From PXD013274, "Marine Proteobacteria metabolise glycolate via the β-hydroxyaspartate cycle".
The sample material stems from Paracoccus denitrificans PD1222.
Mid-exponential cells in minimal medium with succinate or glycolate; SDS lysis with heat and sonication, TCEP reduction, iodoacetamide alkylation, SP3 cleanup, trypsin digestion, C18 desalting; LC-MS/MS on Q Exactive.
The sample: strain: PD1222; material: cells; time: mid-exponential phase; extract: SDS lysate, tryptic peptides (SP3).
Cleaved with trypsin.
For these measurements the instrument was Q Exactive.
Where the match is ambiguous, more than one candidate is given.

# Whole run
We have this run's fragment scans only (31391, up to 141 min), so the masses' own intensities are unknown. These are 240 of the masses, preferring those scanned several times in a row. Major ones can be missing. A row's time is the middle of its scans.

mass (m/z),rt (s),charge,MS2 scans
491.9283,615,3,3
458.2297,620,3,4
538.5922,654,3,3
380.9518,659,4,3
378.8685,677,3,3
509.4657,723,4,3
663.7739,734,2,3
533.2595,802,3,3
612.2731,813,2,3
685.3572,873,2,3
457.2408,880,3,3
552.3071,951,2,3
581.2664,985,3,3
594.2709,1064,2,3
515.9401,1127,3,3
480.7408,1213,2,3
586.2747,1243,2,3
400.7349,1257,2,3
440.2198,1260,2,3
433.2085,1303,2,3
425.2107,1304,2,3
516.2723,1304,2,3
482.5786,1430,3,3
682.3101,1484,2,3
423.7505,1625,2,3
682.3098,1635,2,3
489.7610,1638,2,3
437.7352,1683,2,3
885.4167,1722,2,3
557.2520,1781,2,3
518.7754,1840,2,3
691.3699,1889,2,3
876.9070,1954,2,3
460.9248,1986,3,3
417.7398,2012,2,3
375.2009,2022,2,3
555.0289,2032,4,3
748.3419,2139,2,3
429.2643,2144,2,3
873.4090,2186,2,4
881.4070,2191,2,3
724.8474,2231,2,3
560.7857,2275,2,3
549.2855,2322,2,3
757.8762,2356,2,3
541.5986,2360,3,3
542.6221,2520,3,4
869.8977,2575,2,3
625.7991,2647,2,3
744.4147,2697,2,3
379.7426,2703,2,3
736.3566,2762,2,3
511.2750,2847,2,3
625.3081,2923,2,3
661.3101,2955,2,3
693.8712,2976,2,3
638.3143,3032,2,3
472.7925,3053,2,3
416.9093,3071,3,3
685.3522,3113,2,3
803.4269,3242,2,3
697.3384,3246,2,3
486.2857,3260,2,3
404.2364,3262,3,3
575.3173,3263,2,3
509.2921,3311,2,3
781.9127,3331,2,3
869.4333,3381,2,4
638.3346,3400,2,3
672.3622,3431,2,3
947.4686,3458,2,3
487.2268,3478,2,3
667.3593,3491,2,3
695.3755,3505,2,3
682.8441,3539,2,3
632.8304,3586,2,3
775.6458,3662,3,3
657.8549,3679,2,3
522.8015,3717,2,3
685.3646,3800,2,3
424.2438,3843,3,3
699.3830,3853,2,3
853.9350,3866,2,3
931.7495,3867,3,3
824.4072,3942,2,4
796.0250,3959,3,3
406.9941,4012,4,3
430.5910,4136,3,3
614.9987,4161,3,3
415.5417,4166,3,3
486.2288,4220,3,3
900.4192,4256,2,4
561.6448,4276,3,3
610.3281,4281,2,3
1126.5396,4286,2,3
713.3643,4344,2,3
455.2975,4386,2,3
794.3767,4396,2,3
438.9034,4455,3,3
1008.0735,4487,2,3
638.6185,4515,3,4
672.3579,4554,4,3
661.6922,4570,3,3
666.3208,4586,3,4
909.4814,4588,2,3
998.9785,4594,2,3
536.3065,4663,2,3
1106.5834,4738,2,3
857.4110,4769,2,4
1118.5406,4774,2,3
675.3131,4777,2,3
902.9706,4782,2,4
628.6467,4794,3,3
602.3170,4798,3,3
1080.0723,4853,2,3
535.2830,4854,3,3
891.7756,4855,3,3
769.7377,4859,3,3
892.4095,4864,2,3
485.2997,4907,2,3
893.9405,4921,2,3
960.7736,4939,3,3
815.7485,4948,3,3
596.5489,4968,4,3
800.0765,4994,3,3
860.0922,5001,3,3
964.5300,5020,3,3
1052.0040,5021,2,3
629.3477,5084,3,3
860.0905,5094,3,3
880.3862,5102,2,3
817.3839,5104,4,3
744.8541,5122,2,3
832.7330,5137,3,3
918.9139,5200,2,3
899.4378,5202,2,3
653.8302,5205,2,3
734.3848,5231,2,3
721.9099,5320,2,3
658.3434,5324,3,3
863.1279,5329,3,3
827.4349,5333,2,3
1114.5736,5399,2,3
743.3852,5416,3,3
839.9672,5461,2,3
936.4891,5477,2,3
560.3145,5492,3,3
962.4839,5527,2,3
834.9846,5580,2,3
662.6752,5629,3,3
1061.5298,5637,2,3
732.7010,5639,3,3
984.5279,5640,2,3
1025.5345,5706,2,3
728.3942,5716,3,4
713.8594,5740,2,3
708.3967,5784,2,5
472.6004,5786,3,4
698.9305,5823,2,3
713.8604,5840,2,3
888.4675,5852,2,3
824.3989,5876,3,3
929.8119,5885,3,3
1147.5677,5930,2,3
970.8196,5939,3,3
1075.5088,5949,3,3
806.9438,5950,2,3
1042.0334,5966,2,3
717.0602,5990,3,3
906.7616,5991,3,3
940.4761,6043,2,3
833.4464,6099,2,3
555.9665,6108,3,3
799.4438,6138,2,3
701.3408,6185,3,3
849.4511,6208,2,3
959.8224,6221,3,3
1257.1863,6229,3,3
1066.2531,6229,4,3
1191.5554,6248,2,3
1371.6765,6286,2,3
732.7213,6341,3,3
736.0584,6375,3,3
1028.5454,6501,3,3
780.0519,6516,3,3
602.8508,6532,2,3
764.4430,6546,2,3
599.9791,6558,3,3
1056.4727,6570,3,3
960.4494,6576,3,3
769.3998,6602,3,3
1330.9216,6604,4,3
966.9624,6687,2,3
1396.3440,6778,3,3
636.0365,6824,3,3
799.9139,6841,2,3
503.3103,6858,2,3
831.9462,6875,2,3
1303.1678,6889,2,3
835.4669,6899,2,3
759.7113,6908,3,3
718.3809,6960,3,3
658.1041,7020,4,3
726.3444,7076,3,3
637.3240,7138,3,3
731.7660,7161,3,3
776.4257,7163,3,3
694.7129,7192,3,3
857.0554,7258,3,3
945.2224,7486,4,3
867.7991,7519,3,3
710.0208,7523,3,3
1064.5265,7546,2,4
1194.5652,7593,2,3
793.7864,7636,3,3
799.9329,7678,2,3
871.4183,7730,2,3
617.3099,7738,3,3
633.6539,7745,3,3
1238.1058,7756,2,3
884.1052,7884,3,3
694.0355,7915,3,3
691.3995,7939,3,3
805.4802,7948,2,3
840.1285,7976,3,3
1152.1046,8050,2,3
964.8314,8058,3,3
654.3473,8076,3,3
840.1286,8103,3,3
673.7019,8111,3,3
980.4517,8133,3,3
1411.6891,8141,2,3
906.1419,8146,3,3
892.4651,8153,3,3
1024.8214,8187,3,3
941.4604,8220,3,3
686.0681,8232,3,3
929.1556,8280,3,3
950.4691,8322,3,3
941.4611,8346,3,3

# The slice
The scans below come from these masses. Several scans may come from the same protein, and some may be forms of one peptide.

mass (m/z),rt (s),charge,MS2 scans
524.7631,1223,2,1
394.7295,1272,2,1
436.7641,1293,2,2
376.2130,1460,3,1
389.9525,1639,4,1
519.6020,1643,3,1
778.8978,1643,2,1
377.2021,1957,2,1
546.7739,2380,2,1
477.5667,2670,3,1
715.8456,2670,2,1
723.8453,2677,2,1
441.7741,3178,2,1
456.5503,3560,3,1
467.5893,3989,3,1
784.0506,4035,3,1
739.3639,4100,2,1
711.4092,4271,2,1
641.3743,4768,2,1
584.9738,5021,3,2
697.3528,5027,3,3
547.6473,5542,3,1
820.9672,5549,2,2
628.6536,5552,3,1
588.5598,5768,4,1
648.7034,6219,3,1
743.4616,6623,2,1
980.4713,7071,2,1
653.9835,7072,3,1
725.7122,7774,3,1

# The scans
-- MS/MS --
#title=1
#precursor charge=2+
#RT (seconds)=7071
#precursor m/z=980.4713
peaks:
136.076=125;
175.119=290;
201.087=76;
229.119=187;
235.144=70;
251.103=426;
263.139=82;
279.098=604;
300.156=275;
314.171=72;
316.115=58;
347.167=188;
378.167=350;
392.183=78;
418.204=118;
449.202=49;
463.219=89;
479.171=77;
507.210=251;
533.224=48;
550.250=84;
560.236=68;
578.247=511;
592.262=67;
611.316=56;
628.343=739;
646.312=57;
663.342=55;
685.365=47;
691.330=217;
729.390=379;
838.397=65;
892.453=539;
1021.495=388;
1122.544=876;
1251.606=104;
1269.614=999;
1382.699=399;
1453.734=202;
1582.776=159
Best hit: DYVEALFTEYTPLAGDR, very strong, 99%
Protein: Acetyl-coenzyme A carboxylase carboxyl transferase subunit alpha (accA, A1B4I6)
Interpreted peaks: 1269.614 [y(11)], 1122.544 [y(10)], 628.343 [y(6)], 279.098 [b(2)], 892.453 [y(8)], 578.247 [b(5)], 251.103 [a(2)], 1382.699 [y(12)], 1021.495 [y(9)], 729.390 [y(7)], 378.167 [b(3)], 175.119 [y(1)], 300.156 [int(VEA)], 507.210 [b(4)], 691.330 [b(6)], 1453.734 [y(13)], 347.167 [y(3)], 229.119 [int(VE)], 1582.776 [y(14)], 136.076 [imm. Y], 418.204 [y(4)], 1251.606 [y(11)-H2O], 463.219 [int(YVEA)], 550.250 [a(5)], 263.139 [int(YV)], 392.183 [int(YVE)], 201.087 [int(EA)], 314.171 [int(EAL)], 235.144 [int(YV-CO)], 560.236 [b(5)-H2O], 838.397 [b(7)], 611.316 [y(6)-NH3]

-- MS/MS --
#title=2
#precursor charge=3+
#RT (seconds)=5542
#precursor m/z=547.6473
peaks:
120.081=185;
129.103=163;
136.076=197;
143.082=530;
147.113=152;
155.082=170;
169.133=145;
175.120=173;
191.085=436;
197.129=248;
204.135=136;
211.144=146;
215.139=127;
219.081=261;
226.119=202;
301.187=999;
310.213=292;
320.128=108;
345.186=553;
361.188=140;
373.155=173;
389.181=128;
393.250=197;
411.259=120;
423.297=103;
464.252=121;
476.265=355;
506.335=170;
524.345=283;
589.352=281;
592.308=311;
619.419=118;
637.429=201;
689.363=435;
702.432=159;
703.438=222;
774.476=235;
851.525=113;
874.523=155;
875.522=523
Best hit: LPVITLVDTPGAYPGK, very strong, 99%
Protein: Acetyl-coenzyme A carboxylase carboxyl transferase subunit alpha (accA, A1B4I6)
Interpreted peaks: 301.187 [y(3)], 345.186 [y(7)(2+)], 689.363 [y(7)], 592.308 [y(6)], 310.213 [b(3)], 524.345 [b(5)], 197.129 [int(PV)], 226.119 [int(PGA)], 637.429 [b(6)], 136.076 [imm. Y], 155.082 [int(PG)], 506.335 [b(5)-H2O], 129.103 [y(1)-H2O], 147.113 [y(1)], 211.144 [b(2)], 169.133 [int(PV-CO)], 204.135 [y(2)], 389.181 [int(PGAY)], 215.139 [int(IT)], 464.252 [y(4)], 411.259 [int(PVIT)], 619.419 [b(6)-H2O], 851.525 [b(8)], 423.297 [b(4)]

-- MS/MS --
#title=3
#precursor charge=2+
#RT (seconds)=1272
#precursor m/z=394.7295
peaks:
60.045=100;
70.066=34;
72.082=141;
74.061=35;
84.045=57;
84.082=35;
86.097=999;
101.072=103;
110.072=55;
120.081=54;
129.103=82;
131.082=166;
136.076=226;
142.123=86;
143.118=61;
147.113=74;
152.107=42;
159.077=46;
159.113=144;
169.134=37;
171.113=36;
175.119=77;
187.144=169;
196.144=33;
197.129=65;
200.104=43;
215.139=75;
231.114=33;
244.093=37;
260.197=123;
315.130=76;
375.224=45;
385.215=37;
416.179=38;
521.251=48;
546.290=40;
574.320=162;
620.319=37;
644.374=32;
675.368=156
Best hit: LTAQDLK, very strong, 98%
Protein: Acetyl-coenzyme A carboxylase carboxyl transferase subunit alpha (accA, A1B4I6)
Interpreted peaks: 86.097 [imm. L/I], 187.144 [a(2)], 574.320 [y(5)], 675.368 [y(6)], 260.197 [y(2)], 101.072 [imm. Q], 129.103 [y(1)-H2O], 315.130 [int(AQD)], 215.139 [b(2)], 147.113 [y(1)], 197.129 [b(2)-H2O], 84.045 [imm. Q-NH3], 375.224 [y(3)], 200.104 [int(AQ)], 416.179 [int(TAQD)], 244.093 [int(QD)], 84.082 [imm. K-NH3], 74.061 [imm. T]

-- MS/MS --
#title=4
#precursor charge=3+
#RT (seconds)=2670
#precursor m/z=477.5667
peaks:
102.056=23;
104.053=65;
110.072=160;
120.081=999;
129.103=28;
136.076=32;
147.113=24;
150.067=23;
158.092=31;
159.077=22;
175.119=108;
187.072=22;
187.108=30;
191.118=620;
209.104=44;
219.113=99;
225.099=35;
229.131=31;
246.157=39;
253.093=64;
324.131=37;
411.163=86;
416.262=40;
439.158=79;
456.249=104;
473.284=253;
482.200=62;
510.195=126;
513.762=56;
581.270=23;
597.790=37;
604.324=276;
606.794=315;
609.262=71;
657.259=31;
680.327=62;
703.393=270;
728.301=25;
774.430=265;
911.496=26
Best hit: AFGEDHAVMGGLAR, very strong, 99%
Protein: Acetyl-coenzyme A carboxylase carboxyl transferase subunit alpha (accA, A1B4I6)
Interpreted peaks: 120.081 [imm. F], 191.118 [a(2)], 606.794 [y(12)(2+)], 604.324 [y(6)], 703.393 [y(7)], 774.430 [y(8)], 473.284 [y(5)], 110.072 [imm. H], 175.119 [y(1)], 456.249 [y(9)(2+)], 219.113 [b(2)], 439.158 [int(GEDH)], 104.053 [imm. M], 253.093 [int(DH)], 680.327 [y(13)(2+)], 513.762 [y(10)(2+)], 209.104 [int(HA)], 416.262 [y(4)], 246.157 [y(2)], 597.790 [y(12)-H2O(2+)], 324.131 [int(DHA)], 225.099 [int(DH-CO)], 657.259 [b(6)], 158.092 [y(1)-NH3], 229.131 [y(2)-NH3], 911.496 [y(9)], 728.301 [b(7)], 102.056 [imm. E], 159.077 [int(GE-CO)], 187.072 [int(GE)]

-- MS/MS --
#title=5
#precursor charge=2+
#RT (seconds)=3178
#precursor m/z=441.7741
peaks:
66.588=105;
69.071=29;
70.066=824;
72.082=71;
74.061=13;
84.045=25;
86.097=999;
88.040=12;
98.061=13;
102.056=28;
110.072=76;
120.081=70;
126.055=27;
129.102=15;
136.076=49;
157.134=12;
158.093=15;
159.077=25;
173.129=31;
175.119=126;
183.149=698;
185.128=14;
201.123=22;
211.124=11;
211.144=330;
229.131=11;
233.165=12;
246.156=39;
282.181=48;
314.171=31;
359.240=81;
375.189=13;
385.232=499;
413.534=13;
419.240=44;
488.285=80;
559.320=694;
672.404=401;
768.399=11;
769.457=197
Best hit: IPIAELAR, very strong, 99%
Protein: Transcriptional regulator, AsnC family (Pden_0942, A1B0K9)
Interpreted peaks: 86.097 [imm. L/I], 70.066 [imm. P], 183.149 [a(2)], 559.320 [y(5)], 385.232 [y(7)(2+)], 672.404 [y(6)], 211.144 [b(2)], 769.457 [y(7)], 175.119 [y(1)], 359.240 [y(3)], 488.285 [y(4)], 282.181 [int(PIA)], 246.156 [y(2)], 314.171 [int(IAE)], 102.056 [imm. E], 84.045 [imm. E-H2O], 158.093 [y(1)-NH3], 185.128 [int(IA)], 157.134 [int(IA-CO)], 229.131 [y(2)-NH3]

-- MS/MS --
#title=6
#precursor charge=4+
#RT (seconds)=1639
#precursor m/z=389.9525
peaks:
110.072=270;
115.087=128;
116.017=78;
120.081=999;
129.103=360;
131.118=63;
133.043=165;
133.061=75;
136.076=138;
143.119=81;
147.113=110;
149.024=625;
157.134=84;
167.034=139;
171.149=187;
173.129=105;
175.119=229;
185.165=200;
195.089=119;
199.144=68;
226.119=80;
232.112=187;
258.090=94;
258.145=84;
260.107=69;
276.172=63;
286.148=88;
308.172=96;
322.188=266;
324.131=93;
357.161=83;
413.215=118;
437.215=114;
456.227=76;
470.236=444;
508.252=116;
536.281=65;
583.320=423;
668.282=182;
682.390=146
Best hit: FKDQPC(+57.02)VVIGHEK, very strong, 99%
Protein: Acetyl-coenzyme A carboxylase carboxyl transferase subunit alpha (accA, A1B4I6)
Interpreted peaks: 120.081 [imm. F], 470.236 [y(4)], 583.320 [y(5)], 129.103 [y(1)-H2O], 110.072 [imm. H], 133.043 [imm. C(cam)], 682.390 [y(6)], 413.215 [y(3)], 437.215 [int(IGHE)], 147.113 [y(1)], 308.172 [int(IGH)], 324.131 [int(GHE)], 258.145 [y(2)-H2O], 357.161 [int(PC(+57.02)V)], 456.227 [int(PC(+57.02)VV)], 276.172 [b(2)]

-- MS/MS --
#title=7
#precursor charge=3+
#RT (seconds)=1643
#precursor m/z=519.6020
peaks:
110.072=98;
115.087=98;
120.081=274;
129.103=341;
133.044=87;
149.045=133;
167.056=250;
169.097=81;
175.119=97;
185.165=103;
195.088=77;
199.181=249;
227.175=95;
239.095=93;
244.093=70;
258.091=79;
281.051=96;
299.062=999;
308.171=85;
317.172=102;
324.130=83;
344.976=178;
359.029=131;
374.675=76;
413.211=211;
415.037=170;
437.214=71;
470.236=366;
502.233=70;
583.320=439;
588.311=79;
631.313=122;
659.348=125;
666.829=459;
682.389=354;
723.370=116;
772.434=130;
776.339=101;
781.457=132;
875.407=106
The same neutral mass as scan 6, at another charge and at about the same time. The peaks in common include scan 6's y(3), y(4), y(5) and y(6).
Best hit: FKDQPC(+57.02)VVIGHEK, strong, 90%
Protein: Acetyl-coenzyme A carboxylase carboxyl transferase subunit alpha (accA, A1B4I6)
Interpreted peaks: 583.320 [y(5)], 470.236 [y(4)], 682.389 [y(6)], 129.103 [y(1)-H2O], 120.081 [imm. F], 413.211 [y(3)], 781.457 [y(7)], 875.407 [b(7)], 776.339 [b(6)], 110.072 [imm. H], 133.044 [imm. C(cam)], 308.171 [int(IGH)], 324.130 [int(GHE)], 437.214 [int(IGHE)], 502.233 [b(4)-NH3]

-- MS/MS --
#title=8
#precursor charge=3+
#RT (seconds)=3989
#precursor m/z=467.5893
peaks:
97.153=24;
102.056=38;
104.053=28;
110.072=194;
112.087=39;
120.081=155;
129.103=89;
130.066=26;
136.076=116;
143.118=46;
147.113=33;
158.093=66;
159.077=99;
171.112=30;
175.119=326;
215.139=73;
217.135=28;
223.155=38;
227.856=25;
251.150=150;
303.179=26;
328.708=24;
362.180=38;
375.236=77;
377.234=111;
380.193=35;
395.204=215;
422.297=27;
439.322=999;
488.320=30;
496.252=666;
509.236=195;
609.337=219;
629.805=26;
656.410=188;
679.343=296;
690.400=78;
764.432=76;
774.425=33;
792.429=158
Best hit: HLEEIGLITGYR, very strong, 99%
Protein: Transcriptional regulator, AsnC family (Pden_0942, A1B0K9)
Interpreted peaks: 496.252 [y(4)], 175.119 [y(1)], 679.343 [b(6)], 609.337 [y(5)], 395.204 [y(3)], 509.236 [b(4)], 110.072 [imm. H], 792.429 [b(7)], 251.150 [b(2)], 136.076 [imm. Y], 159.077 [int(TG)], 764.432 [a(7)], 215.139 [int(IT)], 158.093 [y(1)-NH3], 143.118 [int(IG-CO)], 112.087 [imm. R-NH3], 102.056 [imm. E], 362.180 [b(3)-H2O], 223.155 [a(2)], 380.193 [b(3)], 171.112 [int(IG)]

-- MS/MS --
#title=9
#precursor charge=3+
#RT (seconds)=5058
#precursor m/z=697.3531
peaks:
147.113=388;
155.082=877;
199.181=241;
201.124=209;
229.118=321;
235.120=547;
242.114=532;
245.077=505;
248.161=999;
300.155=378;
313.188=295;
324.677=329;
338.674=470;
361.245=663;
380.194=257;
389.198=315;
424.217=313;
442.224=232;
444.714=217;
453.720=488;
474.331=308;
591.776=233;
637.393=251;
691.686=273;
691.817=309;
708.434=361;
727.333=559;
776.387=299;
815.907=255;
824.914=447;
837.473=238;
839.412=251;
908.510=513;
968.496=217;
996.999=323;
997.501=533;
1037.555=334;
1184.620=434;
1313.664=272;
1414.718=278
Best hit: PGSVTPHTEFEAEAYILTK, strong, 90%
Protein: Elongation factor Tu (tuf1, A1B002)
Interpreted peaks: 248.161 [y(2)], 155.082 [b(2)], 361.245 [y(3)], 727.333 [b(14)(2+)], 235.120 [int(PH)], 997.501 [y(18)(2+) M+1], 242.114 [b(3)], 908.510 [y(8)], 453.720 [b(9)(2+)], 338.674 [b(7)(2+)], 824.914 [y(14)(2+)], 1184.620 [y(10)], 147.113 [y(1)], 708.434 [y(6)], 1037.555 [y(9)], 996.999 [y(18)(2+)], 389.198 [b(8)(2+)], 424.217 [b(5)-H2O], 691.817 [b(13)(2+)], 474.331 [y(4)], 776.387 [y(13)(2+)], 1414.718 [y(12)], 691.686 [parent-NH3(3+)], 1313.664 [y(11)], 380.194 [b(8)-H2O(2+)], 815.907 [y(14)-H2O(2+)], 637.393 [y(5)], 837.473 [y(7)], 591.776 [b(11)(2+)], 968.496 [y(17)(2+)], 444.714 [b(9)-H2O(2+)], 201.124 [int(VT)]

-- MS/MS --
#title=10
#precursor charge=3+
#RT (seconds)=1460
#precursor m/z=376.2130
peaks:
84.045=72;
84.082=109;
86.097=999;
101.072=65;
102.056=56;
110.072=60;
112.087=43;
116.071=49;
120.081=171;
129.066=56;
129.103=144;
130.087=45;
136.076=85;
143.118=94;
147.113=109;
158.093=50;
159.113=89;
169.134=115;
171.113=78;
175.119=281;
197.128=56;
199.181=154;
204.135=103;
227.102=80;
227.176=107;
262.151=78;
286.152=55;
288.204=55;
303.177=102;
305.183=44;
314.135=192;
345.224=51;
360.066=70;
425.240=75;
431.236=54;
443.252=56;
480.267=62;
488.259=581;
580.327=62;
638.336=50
Best hit: IISEPVGGAQR, very strong, 99%
Protein: Acetyl-coenzyme A carboxylase carboxyl transferase subunit alpha (accA, A1B4I6)
Interpreted peaks: 86.097 [imm. L/I], 488.259 [y(5)], 175.119 [y(1)], 314.135 [int(SEP)], 199.181 [a(2)], 169.134 [int(PV-CO)], 227.176 [b(2)], 303.177 [y(2)], 227.102 [int(EP)], 425.240 [b(4)-H2O], 84.045 [imm. E-H2O], 101.072 [imm. Q], 443.252 [b(4)], 197.128 [int(PV)], 129.066 [int(GA)], 102.056 [imm. E], 286.152 [y(2)-NH3], 431.236 [y(4)], 158.093 [y(1)-NH3], 112.087 [imm. R-NH3]

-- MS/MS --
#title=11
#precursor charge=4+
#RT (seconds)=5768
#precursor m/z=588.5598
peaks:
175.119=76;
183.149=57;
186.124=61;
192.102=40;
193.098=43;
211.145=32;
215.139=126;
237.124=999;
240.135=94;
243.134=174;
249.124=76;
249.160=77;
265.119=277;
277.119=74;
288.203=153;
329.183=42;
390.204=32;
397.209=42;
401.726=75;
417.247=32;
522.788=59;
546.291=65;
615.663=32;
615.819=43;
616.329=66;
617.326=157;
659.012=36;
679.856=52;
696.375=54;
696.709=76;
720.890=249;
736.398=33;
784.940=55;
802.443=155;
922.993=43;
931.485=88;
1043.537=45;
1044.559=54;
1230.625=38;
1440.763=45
Best hit: TYLEFEKPLADLEGKAEELR, very strong, 99%
Protein: Acetyl-coenzyme A carboxylase carboxyl transferase subunit alpha (accA, A1B4I6)
Interpreted peaks: 237.124 [a(2)], 265.119 [b(2)], 720.890 [y(13)(2+)], 243.134 [int(LE)], 617.326 [y(5)], 802.443 [y(7)], 288.203 [y(2)], 215.139 [int(LE-CO)], 931.485 [y(8)], 696.709 [y(18)(3+) M+1], 249.124 [int(EF-CO)], 175.119 [y(1)], 401.726 [y(7)(2+)], 277.119 [int(EF)], 546.291 [y(4)], 186.124 [int(GK)], 522.788 [y(9)(2+)], 183.149 [int(PL-CO)], 784.940 [y(14)(2+)], 696.375 [y(18)(3+)], 1440.763 [y(13)], 922.993 [y(16)(2+)], 615.819 [y(11)(2+)], 397.209 [int(PLAD)], 329.183 [int(KAE)], 1230.625 [y(11)], 615.663 [y(16)(3+)], 211.145 [int(PL)], 417.247 [y(3)], 390.204 [int(LEF)]

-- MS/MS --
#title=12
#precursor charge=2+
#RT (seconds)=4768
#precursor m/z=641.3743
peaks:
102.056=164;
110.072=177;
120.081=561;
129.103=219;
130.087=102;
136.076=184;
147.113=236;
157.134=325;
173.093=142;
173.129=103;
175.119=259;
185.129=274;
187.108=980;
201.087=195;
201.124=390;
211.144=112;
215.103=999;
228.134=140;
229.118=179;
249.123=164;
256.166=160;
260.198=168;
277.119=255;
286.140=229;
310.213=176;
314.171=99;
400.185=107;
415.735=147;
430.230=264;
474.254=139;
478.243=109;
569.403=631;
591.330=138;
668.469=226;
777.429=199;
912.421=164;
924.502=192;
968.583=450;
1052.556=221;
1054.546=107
Best hit: DVVGNEVPLVLK, very strong, 99%
Protein: Glycine transporter domain-containing protein (Pden_3616, A1B839)
Interpreted peaks: 215.103 [b(2)], 187.108 [a(2)], 569.403 [y(5)], 968.583 [y(9)], 147.113 [y(1)], 668.469 [y(6)], 129.103 [y(1)-H2O], 310.213 [int(VPL)], 260.198 [y(2)], 102.056 [imm. E], 256.166 [int(VVG)], 400.185 [int(VGNE)], 130.087 [y(1)-NH3], 314.171 [b(3)]

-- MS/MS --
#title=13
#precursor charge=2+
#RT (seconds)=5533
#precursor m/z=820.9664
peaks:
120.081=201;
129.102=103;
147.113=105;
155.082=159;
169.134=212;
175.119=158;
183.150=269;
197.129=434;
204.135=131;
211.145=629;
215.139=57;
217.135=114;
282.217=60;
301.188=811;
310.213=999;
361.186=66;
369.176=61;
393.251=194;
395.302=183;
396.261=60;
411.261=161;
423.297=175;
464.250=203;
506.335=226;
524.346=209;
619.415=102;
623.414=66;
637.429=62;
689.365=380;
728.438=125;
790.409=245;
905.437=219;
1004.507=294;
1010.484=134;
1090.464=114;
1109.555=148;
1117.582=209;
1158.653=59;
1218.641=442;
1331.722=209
The same neutral mass as scan 2, in a different charge state and at about the same time. The peaks in common include scan 2's b(4), b(5), b(6), y(1), y(2), y(3), y(4) and y(7).
Best hit: LPVITLVDTPGAYPGK, very strong, 99%
Protein: Acetyl-coenzyme A carboxylase carboxyl transferase subunit alpha (accA, A1B4I6)
Interpreted peaks: 310.213 [b(3)], 301.188 [y(3)], 211.145 [b(2)], 1218.641 [y(12)], 197.129 [int(PV)], 689.365 [y(7)], 1004.507 [y(10)], 183.150 [a(2)], 790.409 [y(8)], 506.335 [b(5)-H2O], 905.437 [y(9)], 169.134 [int(PV-CO)], 1331.722 [y(13)], 1117.582 [y(11)], 524.346 [b(5)], 464.250 [y(4)], 395.302 [a(4)], 423.297 [b(4)], 411.261 [int(PVIT)], 155.082 [int(PG)], 204.135 [y(2)], 147.113 [y(1)], 129.102 [y(1)-H2O], 619.415 [b(6)-H2O], 623.414 [int(PVITLV)], 637.429 [b(6)], 282.217 [a(3)], 215.139 [int(IT)]

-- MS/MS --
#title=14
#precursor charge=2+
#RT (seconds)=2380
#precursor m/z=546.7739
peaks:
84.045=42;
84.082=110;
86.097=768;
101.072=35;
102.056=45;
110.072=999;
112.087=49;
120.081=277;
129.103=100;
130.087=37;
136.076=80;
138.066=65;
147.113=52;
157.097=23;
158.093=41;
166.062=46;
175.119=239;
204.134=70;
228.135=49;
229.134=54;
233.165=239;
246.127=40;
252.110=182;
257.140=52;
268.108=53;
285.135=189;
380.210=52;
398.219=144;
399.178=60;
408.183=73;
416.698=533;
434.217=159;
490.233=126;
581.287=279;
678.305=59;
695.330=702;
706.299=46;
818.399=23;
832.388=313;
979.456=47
Best hit: IFHNFGMAR, very strong, 99%
Protein: Acetyl-coenzyme A carboxylase carboxyl transferase subunit alpha (accA, A1B4I6)
Interpreted peaks: 110.072 [imm. H], 86.097 [imm. L/I], 695.330 [y(6)], 416.698 [y(7)(2+)], 832.388 [y(7)], 581.287 [y(5)], 120.081 [imm. F], 175.119 [y(1)], 233.165 [a(2)], 285.135 [int(FH)], 252.110 [int(HN)], 434.217 [y(4)], 398.219 [b(3)], 490.233 [y(8)(2+)], 408.183 [y(7)-NH3(2+)], 399.178 [int(FHN)], 678.305 [y(6)-NH3], 380.210 [b(3)-H2O], 257.140 [int(FH-CO)], 112.087 [imm. R-NH3], 979.456 [y(8)], 158.093 [y(1)-NH3]

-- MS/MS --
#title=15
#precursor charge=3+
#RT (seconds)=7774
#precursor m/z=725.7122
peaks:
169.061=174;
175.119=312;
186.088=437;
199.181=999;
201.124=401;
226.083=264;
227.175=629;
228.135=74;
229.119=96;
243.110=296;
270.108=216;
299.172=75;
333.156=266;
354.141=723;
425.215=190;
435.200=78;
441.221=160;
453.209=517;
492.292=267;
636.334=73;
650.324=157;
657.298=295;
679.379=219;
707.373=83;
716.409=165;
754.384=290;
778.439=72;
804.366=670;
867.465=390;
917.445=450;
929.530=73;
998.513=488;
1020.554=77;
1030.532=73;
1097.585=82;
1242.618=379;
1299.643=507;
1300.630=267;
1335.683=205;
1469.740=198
Best hit: LIANFFGLGPDILFSEHER, very strong, 99%
Protein: Putative transcriptional regulator, XRE family (Pden_1093, A1B107)
Interpreted peaks: 199.181 [a(2)], 354.141 [int(SEH)], 804.366 [y(6)], 227.175 [b(2)], 1299.643 [y(11)], 917.445 [y(7)], 186.088 [int(AN)], 201.124 [int(DI-CO)], 1242.618 [y(10)], 175.119 [y(1)], 657.298 [y(5)], 333.156 [int(ANF)], 270.108 [int(GPD)], 1469.740 [y(13)], 441.221 [y(3)], 650.324 [y(11)(2+)], 229.119 [int(DI)], 299.172 [int(IAN)], 228.135 [int(GLG)], 1030.532 [y(8)]

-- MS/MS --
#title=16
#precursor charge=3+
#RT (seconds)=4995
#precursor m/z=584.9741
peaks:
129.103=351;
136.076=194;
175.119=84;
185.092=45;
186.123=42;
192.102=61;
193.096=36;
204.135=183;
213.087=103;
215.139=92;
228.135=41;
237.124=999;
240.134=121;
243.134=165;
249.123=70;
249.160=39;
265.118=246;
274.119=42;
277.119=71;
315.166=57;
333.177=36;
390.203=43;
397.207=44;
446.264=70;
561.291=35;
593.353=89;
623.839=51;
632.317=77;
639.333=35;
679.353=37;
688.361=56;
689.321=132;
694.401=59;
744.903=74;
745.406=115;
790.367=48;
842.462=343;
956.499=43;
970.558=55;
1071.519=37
Relative to scan 11, this peptide measures about 598.31 Da lighter. The peaks in common include scan 11's b(2). Shifted by that mass, divided by the ion's charge: scan 11's y(7) to 204.135 (y(2) here), y(8) to 333.177 (y(3) here), y(13) to 842.462 (y(8) here), y(16)(2+) to 623.839 (y(11)(2+) here).
Best hit: TYLEFEKPLADLEGK, very strong, 99%
Protein: Acetyl-coenzyme A carboxylase carboxyl transferase subunit alpha (accA, A1B4I6)
Interpreted peaks: 237.124 [a(2)], 129.103 [y(1)-H2O], 842.462 [y(8)], 265.118 [b(2)], 136.076 [imm. Y], 204.135 [y(2)], 243.134 [int(LE)], 745.406 [y(7)], 215.139 [int(LE-CO)], 744.903 [y(13)(2+)], 277.119 [int(EF)], 249.123 [int(EF-CO)], 446.264 [y(4)], 315.166 [y(3)-H2O], 688.361 [y(12)(2+)], 970.558 [y(9)], 623.839 [y(11)(2+)], 397.207 [int(PLAD)], 390.203 [int(LEF)], 186.123 [y(2)-H2O], 679.353 [y(12)-H2O(2+)], 333.177 [y(3)], 639.333 [int(PLADLE)], 561.291 [y(5)]

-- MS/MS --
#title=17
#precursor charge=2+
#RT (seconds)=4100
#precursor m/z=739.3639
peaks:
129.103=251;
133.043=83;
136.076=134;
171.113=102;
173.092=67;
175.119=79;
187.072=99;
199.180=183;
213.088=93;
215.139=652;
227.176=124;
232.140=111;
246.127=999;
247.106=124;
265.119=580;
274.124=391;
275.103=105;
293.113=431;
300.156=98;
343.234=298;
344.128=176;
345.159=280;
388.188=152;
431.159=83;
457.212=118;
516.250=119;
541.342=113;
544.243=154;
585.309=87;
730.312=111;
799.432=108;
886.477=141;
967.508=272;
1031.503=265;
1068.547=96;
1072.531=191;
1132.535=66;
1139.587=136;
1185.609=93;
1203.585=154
Best hit: EYLGESPDMIKPV, very strong, 99%
Protein: Putative transcriptional regulator, XRE family (Pden_1093, A1B107)
Interpreted peaks: 215.139 [y(2)], 265.119 [a(2)], 293.113 [b(2)], 343.234 [y(3)], 1072.531 [y(10)], 344.128 [int(PDM)], 388.188 [b(3)-H2O], 886.477 [y(8)], 136.076 [imm. Y], 457.212 [int(PDMI)], 799.432 [y(7)], 275.103 [b(2)-H2O], 300.156 [int(LGE)], 1185.609 [y(11)], 585.309 [int(PDMIK)], 431.159 [int(SPDM)]

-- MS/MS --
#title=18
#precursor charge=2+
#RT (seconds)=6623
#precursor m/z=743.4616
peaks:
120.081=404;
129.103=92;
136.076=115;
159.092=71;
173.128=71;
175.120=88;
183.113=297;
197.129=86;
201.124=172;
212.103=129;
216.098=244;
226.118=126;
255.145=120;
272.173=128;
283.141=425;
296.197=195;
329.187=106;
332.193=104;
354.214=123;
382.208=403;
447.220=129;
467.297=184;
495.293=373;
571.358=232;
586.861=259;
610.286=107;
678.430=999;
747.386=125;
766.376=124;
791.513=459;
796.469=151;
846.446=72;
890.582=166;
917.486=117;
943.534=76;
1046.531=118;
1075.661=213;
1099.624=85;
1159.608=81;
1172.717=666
Best hit: VTLPGGAVLPLPVPR, very strong, 99%
Protein: sn-glycerol-3-phosphate import ATP-binding protein UgpC (ugpC, A1B9Q7)
Interpreted peaks: 678.430 [y(6)], 1172.717 [y(12)], 791.513 [y(7)], 283.141 [int(PGGA)], 382.208 [int(PGGAV)], 495.293 [int(PGGAVL)], 183.113 [b(2)-H2O], 586.861 [y(12)(2+)], 1075.661 [y(11)], 296.197 [b(3)-H2O], 201.124 [b(2)], 890.582 [y(8)], 212.103 [int(PGG)], 272.173 [y(2)], 354.214 [y(3)-NH3], 255.145 [y(2)-NH3], 175.120 [y(1)], 197.129 [int(PV)], 173.128 [a(2)]

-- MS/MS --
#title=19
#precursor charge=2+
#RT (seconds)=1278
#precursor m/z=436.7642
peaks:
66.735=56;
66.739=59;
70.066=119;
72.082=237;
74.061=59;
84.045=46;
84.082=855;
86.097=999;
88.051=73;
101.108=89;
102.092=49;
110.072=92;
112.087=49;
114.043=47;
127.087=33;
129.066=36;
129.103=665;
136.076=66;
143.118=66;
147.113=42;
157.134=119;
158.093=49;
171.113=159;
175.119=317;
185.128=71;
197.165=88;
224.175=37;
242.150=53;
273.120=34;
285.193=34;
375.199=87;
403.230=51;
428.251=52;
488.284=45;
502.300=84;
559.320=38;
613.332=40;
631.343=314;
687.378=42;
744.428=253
Best hit: KLEVIDR, very strong, 99%
Protein: Acetyl-coenzyme A carboxylase carboxyl transferase subunit alpha (accA, A1B4I6)
Interpreted peaks: 86.097 [imm. L/I], 84.082 [imm. K-NH3], 175.119 [y(1)], 631.343 [y(5)], 744.428 [y(6)], 72.082 [imm. V], 101.108 [a(1)], 502.300 [y(4)], 428.251 [parent-NH3(2+)], 403.230 [y(3)], 112.087 [imm. R-NH3], 158.093 [y(1)-NH3], 84.045 [imm. E-H2O], 613.332 [y(5)-H2O], 224.175 [b(2)-H2O], 273.120 [y(2)-NH3]

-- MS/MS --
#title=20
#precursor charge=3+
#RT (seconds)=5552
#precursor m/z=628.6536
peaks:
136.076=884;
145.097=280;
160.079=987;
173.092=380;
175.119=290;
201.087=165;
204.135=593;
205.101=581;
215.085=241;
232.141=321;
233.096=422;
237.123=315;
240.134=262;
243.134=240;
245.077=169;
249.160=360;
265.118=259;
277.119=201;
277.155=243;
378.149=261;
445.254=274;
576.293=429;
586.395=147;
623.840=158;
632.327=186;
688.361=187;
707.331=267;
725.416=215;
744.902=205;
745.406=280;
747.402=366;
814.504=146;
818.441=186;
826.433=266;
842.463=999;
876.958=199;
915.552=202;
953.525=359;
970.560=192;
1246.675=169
Compared with scan 16, the neutral mass is about 131.04 Da heavier. Recurring here: that scan's y(2), y(7), y(8), y(9), y(11)(2+), y(12)(2+) and y(13)(2+).
Best hit: MTYLEFEKPLADLEGK, very strong, 99%
Protein: Acetyl-coenzyme A carboxylase carboxyl transferase subunit alpha (accA, A1B4I6)
Interpreted peaks: 842.463 [y(8)], 136.076 [imm. Y], 204.135 [y(2)], 205.101 [a(2)], 233.096 [b(2)], 249.160 [int(YL-CO)], 953.525 [y(9)-NH3], 237.123 [int(TY-CO)], 745.406 [y(7)], 826.433 [y(14)(2+)], 378.149 [b(3)-H2O], 265.118 [int(TY)], 277.155 [int(YL)], 215.085 [b(2)-H2O], 243.134 [int(LE)], 744.902 [y(13)(2+)], 277.119 [int(EF)], 876.958 [y(15)(2+)], 970.560 [y(9)], 688.361 [y(12)(2+)], 632.327 [y(6)], 1246.675 [y(11)], 623.840 [y(11)(2+)]

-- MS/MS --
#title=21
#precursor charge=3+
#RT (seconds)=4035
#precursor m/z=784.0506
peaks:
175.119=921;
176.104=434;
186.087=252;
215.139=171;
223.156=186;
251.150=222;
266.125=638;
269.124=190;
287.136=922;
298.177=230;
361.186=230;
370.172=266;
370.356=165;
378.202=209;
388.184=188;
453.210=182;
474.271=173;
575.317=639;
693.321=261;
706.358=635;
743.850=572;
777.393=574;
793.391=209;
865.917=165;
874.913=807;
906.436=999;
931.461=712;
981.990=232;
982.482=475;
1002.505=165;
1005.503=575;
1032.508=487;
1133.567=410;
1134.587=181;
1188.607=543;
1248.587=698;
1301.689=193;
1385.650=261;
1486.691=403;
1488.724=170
Best hit: TGQTTLYVTHDQVEAMTLADR, very strong, 99%
Protein: sn-glycerol-3-phosphate import ATP-binding protein UgpC (ugpC, A1B9Q7)
Interpreted peaks: 906.436 [y(8)], 287.136 [b(3)], 175.119 [y(1)], 874.913 [y(15)(2+)], 931.461 [y(16)(2+)], 1248.587 [y(11)], 575.317 [y(5)], 706.358 [y(6)], 1005.503 [y(9)], 777.393 [y(7)], 743.850 [y(13)(2+)], 1032.508 [y(18)(2+)], 1133.567 [y(10)], 1486.691 [y(13)], 370.172 [b(4)-H2O], 1385.650 [y(12)], 693.321 [y(12)(2+)], 186.087 [int(GQ)], 981.990 [y(17)(2+)], 361.186 [y(3)], 793.391 [y(14)(2+)], 378.202 [int(TLY)], 269.124 [b(3)-H2O], 388.184 [b(4)], 453.210 [int(VTHD)], 474.271 [y(4)], 215.139 [int(TL)], 865.917 [y(15)-H2O(2+)]
Likely co-fragmented peptide: AGHLSVENLGVWER/2 at m/z 783.90, with 266.125 [b(3)], 1002.505 [y(8)], 1188.607 [y(10)], 1301.689 [y(11)]

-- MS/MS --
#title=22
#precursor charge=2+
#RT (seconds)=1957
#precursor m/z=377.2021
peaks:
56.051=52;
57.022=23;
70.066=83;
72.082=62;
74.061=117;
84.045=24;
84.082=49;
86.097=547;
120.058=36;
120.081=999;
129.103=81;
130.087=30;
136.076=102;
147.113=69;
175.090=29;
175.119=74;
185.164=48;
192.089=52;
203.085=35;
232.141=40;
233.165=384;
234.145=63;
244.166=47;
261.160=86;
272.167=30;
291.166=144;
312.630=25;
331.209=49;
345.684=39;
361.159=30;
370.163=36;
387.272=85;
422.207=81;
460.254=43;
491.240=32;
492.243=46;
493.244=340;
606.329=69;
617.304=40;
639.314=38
Best hit: FLAMGSK, very strong, 99%
Protein: Acetyl-coenzyme A carboxylase carboxyl transferase subunit alpha (accA, A1B4I6)
Interpreted peaks: 120.081 [imm. F], 86.097 [imm. L/I], 233.165 [a(2)], 493.244 [y(5)], 291.166 [y(3)], 261.160 [b(2)], 422.207 [y(4)], 129.103 [y(1)-H2O], 606.329 [y(6)], 147.113 [y(1)], 234.145 [y(2)], 84.082 [imm. K-NH3], 203.085 [int(AM)], 130.087 [y(1)-NH3], 175.090 [int(AM-CO)]

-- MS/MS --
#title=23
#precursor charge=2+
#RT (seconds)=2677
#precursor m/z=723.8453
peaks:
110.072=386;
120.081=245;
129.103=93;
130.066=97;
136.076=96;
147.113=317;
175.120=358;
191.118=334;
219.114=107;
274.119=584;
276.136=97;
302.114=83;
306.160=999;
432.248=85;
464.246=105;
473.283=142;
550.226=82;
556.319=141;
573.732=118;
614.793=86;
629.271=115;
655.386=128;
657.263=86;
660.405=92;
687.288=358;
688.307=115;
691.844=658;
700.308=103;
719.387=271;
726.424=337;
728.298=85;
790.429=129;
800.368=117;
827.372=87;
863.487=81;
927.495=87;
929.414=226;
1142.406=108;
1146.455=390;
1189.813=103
Relative to scan 4, the neutral mass is about 16.00 Da heavier. Shared peaks include that scan's b(2), b(6), b(7), y(1) and y(5). Moved by the same mass, divided by the ion's charge: scan 4's y(7) to 719.387, y(8) to 790.429, y(9) to 927.495, y(9)(2+) to 464.246, y(12)(2+) to 614.793.
Best hit: AFGEDHAVM(+15.99)GGLAR, very strong, 99%
Protein: Acetyl-coenzyme A carboxylase carboxyl transferase subunit alpha (accA, A1B4I6)
Interpreted peaks: 691.844 [parent-CH4SO(2+)], 110.072 [imm. H], 175.120 [y(1)], 726.424 [y(8)-CH4SO], 191.118 [a(2)], 719.387 [y(7)], 120.081 [imm. F], 473.283 [y(5)], 556.319 [y(6)-CH4SO], 790.429 [y(8)], 655.386 [y(7)-CH4SO], 629.271 [a(6)], 219.114 [b(2)], 464.246 [y(9)(2+)], 700.308 [a(7)], 276.136 [b(3)], 927.495 [y(9)], 827.372 [b(8)], 657.263 [b(6)], 614.793 [y(12)(2+)], 728.298 [b(7)], 432.248 [y(9)-CH4SO(2+)], 863.487 [y(9)-CH4SO]

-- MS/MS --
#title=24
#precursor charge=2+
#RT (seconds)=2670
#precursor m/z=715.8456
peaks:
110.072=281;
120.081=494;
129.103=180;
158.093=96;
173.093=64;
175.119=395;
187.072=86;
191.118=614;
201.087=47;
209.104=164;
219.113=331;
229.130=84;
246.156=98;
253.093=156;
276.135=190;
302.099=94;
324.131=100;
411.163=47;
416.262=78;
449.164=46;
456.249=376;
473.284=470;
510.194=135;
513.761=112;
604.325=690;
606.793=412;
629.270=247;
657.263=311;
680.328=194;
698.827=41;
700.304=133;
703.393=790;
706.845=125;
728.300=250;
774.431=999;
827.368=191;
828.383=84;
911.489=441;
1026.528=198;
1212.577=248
Same neutral mass as scan 4, at another charge and at about the same time. The peaks in common include that scan's y(6), y(7), y(8), y(9), y(9)(2+), y(10)(2+), y(12)(2+) and y(13)(2+).
Best hit: AFGEDHAVMGGLAR, very strong, 99%
Protein: Acetyl-coenzyme A carboxylase carboxyl transferase subunit alpha (accA, A1B4I6)
Interpreted peaks: 774.431 [y(8)], 703.393 [y(7)], 604.325 [y(6)], 191.118 [a(2)], 120.081 [imm. F], 473.284 [y(5)], 911.489 [y(9)], 606.793 [y(12)(2+)], 175.119 [y(1)], 456.249 [y(9)(2+)], 219.113 [b(2)], 657.263 [b(6)], 110.072 [imm. H], 728.300 [b(7)], 1212.577 [y(12)], 629.270 [a(6)], 680.328 [y(13)(2+)], 827.368 [b(8)], 276.135 [b(3)], 209.104 [int(HA)], 253.093 [int(DH)], 700.304 [a(7)], 706.845 [parent-H2O(2+)], 513.761 [y(10)(2+)], 324.131 [int(DHA)], 246.156 [y(2)], 158.093 [y(1)-NH3], 302.099 [int(GED)], 187.072 [int(GE)], 229.130 [y(2)-NH3], 416.262 [y(4)], 449.164 [int(FGED)]

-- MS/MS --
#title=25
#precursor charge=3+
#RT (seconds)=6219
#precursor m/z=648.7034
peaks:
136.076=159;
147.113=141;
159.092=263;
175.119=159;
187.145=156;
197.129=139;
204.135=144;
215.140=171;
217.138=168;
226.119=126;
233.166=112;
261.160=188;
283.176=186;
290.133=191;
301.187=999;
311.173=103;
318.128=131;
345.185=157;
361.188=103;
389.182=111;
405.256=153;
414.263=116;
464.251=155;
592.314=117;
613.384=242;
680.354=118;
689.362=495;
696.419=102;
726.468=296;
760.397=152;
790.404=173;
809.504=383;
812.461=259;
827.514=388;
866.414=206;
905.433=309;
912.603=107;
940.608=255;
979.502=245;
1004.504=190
Compared with scan 2, the neutral mass is about 303.17 Da heavier. Recurring here: scan 2's y(1), y(2), y(3), y(4), y(6), y(7) and y(7)(2+). Moved by the same mass: that scan's b(3) to 613.384 (b(5) here), b(4) to 726.468 (b(6) here), b(5) to 827.514 (b(7) here), b(6) to 940.608 (b(8) here).
Best hit: FRLPVITLVDTPGAYPGK, very strong, 99%
Protein: Acetyl-coenzyme A carboxylase carboxyl transferase subunit alpha (accA, A1B4I6)
Interpreted peaks: 301.187 [y(3)], 689.362 [y(7)], 827.514 [b(7)], 809.504 [b(7)-H2O], 905.433 [y(9)], 726.468 [b(6)], 812.461 [y(16)-NH3(2+)], 940.608 [b(8)], 613.384 [b(5)], 1004.504 [y(10)], 283.176 [y(3)-H2O], 790.404 [y(8)], 215.140 [int(IT)], 136.076 [imm. Y], 345.185 [y(7)(2+)], 187.145 [int(IT-CO)], 464.251 [y(4)], 405.256 [b(7)-H2O(2+)], 204.135 [y(2)], 147.113 [y(1)], 197.129 [int(PV)], 226.119 [int(PGA)], 592.314 [y(6)], 414.263 [b(7)(2+)], 389.182 [int(PGAY)], 912.603 [a(8)]

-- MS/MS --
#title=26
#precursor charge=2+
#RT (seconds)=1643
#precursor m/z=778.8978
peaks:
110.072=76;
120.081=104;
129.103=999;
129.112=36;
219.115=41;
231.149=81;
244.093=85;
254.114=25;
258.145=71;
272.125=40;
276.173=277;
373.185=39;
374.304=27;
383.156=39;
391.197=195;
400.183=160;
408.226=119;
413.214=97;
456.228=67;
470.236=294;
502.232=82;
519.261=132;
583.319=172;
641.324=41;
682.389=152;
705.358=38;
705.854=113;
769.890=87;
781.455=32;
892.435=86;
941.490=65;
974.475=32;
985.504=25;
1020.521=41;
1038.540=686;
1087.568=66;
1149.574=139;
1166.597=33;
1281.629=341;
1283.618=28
Same neutral mass as scan 6, in a different charge state and at about the same time. The peaks in common include that scan's b(2), y(3), y(4), y(5) and y(6).
Best hit: FKDQPC(+57.02)VVIGHEK, very strong, 99%
Protein: Acetyl-coenzyme A carboxylase carboxyl transferase subunit alpha (accA, A1B4I6)
Interpreted peaks: 129.103 [y(1)-H2O], 1038.540 [y(9)], 1281.629 [b(11)], 470.236 [y(4)], 276.173 [b(2)], 391.197 [b(3)], 583.319 [y(5)], 682.389 [y(6)], 1149.574 [y(10)-NH3], 519.261 [b(4)], 120.081 [imm. F], 413.214 [y(3)], 769.890 [parent-H2O(2+)], 244.093 [int(DQ)], 502.232 [b(4)-NH3], 110.072 [imm. H], 258.145 [y(2)-H2O], 456.228 [int(PC(+57.02)VV)], 1087.568 [b(9)], 941.490 [y(8)], 1020.521 [y(9)-H2O], 641.324 [b(11)(2+)], 373.185 [b(3)-H2O], 705.358 [y(12)(2+)], 1166.597 [y(10)], 781.455 [y(7)], 974.475 [b(8)]

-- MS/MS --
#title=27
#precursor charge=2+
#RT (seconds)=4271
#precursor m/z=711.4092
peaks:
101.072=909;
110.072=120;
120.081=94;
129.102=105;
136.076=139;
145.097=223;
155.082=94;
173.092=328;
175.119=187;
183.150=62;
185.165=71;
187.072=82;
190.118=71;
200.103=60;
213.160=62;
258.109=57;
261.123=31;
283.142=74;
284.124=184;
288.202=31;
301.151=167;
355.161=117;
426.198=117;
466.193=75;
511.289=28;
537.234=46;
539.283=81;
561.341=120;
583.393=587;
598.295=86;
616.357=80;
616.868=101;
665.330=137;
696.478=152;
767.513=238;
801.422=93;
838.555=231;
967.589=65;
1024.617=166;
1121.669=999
Best hit: TAQPGEAAIPVVLR, very strong, 99%
Protein: sn-glycerol-3-phosphate import ATP-binding protein UgpC (ugpC, A1B9Q7)
Interpreted peaks: 1121.669 [y(11)], 101.072 [imm. Q], 583.393 [y(5)], 173.092 [b(2)], 767.513 [y(7)], 838.555 [y(8)], 145.097 [a(2)], 175.119 [y(1)], 284.124 [b(3)-NH3], 301.151 [b(3)], 1024.617 [y(10)], 696.478 [y(6)], 561.341 [y(11)(2+)], 355.161 [int(PGEA)], 426.198 [int(PGEAA)], 155.082 [b(2)-H2O], 187.072 [int(GE)], 539.283 [int(PGEAAI)], 616.357 [y(12)-H2O(2+)], 283.142 [b(3)-H2O], 185.165 [int(VL-CO)], 967.589 [y(9)], 213.160 [int(VL)], 200.103 [int(AQ)], 258.109 [int(GEA)], 288.202 [y(2)]

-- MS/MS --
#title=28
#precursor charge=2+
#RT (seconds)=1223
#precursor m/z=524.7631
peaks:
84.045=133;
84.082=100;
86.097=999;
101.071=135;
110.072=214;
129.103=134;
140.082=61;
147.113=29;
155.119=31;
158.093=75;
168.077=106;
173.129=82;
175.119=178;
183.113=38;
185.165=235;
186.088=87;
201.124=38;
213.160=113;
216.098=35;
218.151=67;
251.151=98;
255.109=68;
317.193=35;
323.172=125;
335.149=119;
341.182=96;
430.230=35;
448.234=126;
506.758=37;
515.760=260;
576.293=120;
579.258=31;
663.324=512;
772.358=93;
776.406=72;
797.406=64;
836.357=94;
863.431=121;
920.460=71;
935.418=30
Best hit: QGSISQIC(+57.02)R, very strong, 99%
Protein: Putative transcriptional regulator, XRE family (Pden_1093, A1B107)
Interpreted peaks: 86.097 [imm. L/I], 663.324 [y(5)], 515.760 [parent-H2O(2+)], 175.119 [y(1)], 101.071 [a(1)], 84.045 [imm. Q-NH3], 448.234 [y(3)], 863.431 [y(7)], 576.293 [y(4)], 335.149 [y(2)], 168.077 [b(2)-H2O], 186.088 [b(2)], 173.129 [int(SI-CO)], 158.093 [a(2)], 776.406 [y(6)], 920.460 [y(8)], 255.109 [b(3)-H2O], 183.113 [int(SI-H2O)], 201.124 [int(SI)], 216.098 [int(SQ)]

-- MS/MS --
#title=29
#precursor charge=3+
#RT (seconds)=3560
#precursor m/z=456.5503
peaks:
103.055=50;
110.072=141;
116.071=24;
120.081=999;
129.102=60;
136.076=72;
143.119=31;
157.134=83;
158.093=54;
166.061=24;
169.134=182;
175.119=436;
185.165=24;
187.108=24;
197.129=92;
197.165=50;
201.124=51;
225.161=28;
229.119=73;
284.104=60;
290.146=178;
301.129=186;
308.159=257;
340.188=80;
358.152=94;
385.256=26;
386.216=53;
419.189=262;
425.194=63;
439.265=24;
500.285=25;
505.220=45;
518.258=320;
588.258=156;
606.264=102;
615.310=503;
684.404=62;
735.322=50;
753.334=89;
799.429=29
Best hit: YHGFTFPVEDR, very strong, 99%
Protein: Putative transcriptional regulator, XRE family (Pden_1093, A1B107)
Interpreted peaks: 120.081 [imm. F], 615.310 [y(5)], 175.119 [y(1)], 518.258 [y(4)], 419.189 [y(3)], 308.159 [y(5)(2+)], 301.129 [b(2)], 169.134 [int(PV-CO)], 290.146 [y(2)], 588.258 [b(5)-H2O], 110.072 [imm. H], 606.264 [b(5)], 358.152 [b(3)], 197.129 [int(PV)], 753.334 [b(6)], 136.076 [imm. Y], 158.093 [y(1)-NH3], 735.322 [b(6)-H2O], 505.220 [b(4)]
Likely co-fragmented peptide: LDALDLPR/2 at m/z 456.76, with 229.119 [b(2)], 385.256 [y(3)], 500.285 [y(4)], 684.404 [y(6)], 799.429 [y(7)]

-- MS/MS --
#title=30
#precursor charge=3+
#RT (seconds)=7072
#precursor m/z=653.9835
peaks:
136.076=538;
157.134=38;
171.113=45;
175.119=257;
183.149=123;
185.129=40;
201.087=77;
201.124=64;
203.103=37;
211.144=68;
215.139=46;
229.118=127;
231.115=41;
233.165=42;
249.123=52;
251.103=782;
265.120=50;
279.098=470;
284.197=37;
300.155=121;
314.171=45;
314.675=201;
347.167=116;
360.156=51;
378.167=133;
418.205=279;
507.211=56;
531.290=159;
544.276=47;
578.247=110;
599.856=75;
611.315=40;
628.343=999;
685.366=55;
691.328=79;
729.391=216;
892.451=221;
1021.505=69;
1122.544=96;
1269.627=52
The same neutral mass as scan 1, at another charge and at about the same time. Recurring here: scan 1's y(1), y(3), y(4), y(6), y(7), y(8), y(9) and y(10).
Best hit: DYVEALFTEYTPLAGDR, very strong, 99%
Protein: Acetyl-coenzyme A carboxylase carboxyl transferase subunit alpha (accA, A1B4I6)
Interpreted peaks: 628.343 [y(6)], 251.103 [a(2)], 136.076 [imm. Y], 279.098 [b(2)], 418.205 [y(4)], 175.119 [y(1)], 892.451 [y(8)], 729.391 [y(7)], 314.675 [y(6)(2+)], 531.290 [y(5)], 378.167 [b(3)], 229.118 [int(VE)], 183.149 [int(PL-CO)], 300.155 [int(VEA)], 347.167 [y(3)], 578.247 [b(5)], 1122.544 [y(10)], 691.328 [b(6)], 201.087 [int(EA)], 1021.505 [y(9)], 211.144 [int(PL)], 201.124 [int(VE-CO)], 507.211 [b(4)], 249.123 [int(FT)], 360.156 [b(3)-H2O], 265.120 [int(YT)], 314.171 [int(EAL)], 231.115 [int(FT-H2O)], 611.315 [y(6)-NH3], 185.129 [int(AL)], 157.134 [int(AL-CO)]

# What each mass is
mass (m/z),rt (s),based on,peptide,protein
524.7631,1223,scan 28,QGSISQIC(+57.02)R,"Putative transcriptional regulator, XRE family (A1B107)"
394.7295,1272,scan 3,LTAQDLK,accA
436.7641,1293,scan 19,KLEVIDR,accA
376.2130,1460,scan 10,IISEPVGGAQR,accA
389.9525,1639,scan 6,FKDQPC(+57.02)VVIGHEK,accA
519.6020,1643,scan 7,FKDQPC(+57.02)VVIGHEK,accA
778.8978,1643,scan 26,FKDQPC(+57.02)VVIGHEK,accA
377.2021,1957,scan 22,FLAMGSK,accA
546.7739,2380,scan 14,IFHNFGMAR,accA
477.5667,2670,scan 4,AFGEDHAVMGGLAR,accA
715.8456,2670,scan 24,AFGEDHAVMGGLAR,accA
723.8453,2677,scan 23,AFGEDHAVM(+15.99)GGLAR,accA
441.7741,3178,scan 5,IPIAELAR,"Transcriptional regulator, AsnC family (A1B0K9)"
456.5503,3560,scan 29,YHGFTFPVEDR,"Putative transcriptional regulator, XRE family (A1B107)"
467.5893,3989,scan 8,HLEEIGLITGYR,"Transcriptional regulator, AsnC family (A1B0K9)"
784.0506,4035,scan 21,TGQTTLYVTHDQVEAMTLADR,ugpC
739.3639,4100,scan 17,EYLGESPDMIKPV,"Putative transcriptional regulator, XRE family (A1B107)"
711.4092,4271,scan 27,TAQPGEAAIPVVLR,ugpC
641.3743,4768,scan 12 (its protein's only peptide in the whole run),DVVGNEVPLVLK,Glycine transporter domain-containing protein (A1B839) (rests on one peptide)
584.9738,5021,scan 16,TYLEFEKPLADLEGK,accA
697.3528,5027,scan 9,PGSVTPHTEFEAEAYILTK,tuf1
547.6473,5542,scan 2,LPVITLVDTPGAYPGK,accA
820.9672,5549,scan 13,LPVITLVDTPGAYPGK,accA
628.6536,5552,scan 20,MTYLEFEKPLADLEGK,accA
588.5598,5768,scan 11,TYLEFEKPLADLEGKAEELR,accA
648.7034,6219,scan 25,FRLPVITLVDTPGAYPGK,accA
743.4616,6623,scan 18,VTLPGGAVLPLPVPR,ugpC
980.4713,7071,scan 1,DYVEALFTEYTPLAGDR,accA
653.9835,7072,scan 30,DYVEALFTEYTPLAGDR,accA
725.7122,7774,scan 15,LIANFFGLGPDILFSEHER,"Putative transcriptional regulator, XRE family (A1B107)"

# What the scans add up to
- Scans 1, 2, 3, 4, 6, 7, 10, 11, 13, 14, 16, 19, 20, 22, 23, 24, 25, 26 and 30: 13 peptides of Acetyl-coenzyme A carboxylase carboxyl transferase subunit alpha (accA, A1B4I6). These scans cover residues 1-21, 73-116, 124-132, 149-166, 249-273 and 309-315 of its 318 residues.
- Scans 5 and 8: 2 peptides of Transcriptional regulator, AsnC family (Pden_0942, A1B0K9). These scans cover residues 22-29 and 44-55 of its 154 residues.
- Scans 15, 17, 28 and 29: 4 peptides of Putative transcriptional regulator, XRE family (Pden_1093, A1B107). These scans cover residues 28-36, 62-80, 174-184 and 268-280 of its 280 residues.
- Scans 18, 21 and 27: 3 peptides of sn-glycerol-3-phosphate import ATP-binding protein UgpC (ugpC, A1B9Q7). These scans cover residues 183-203, 251-265 and 280-293 of its 353 residues.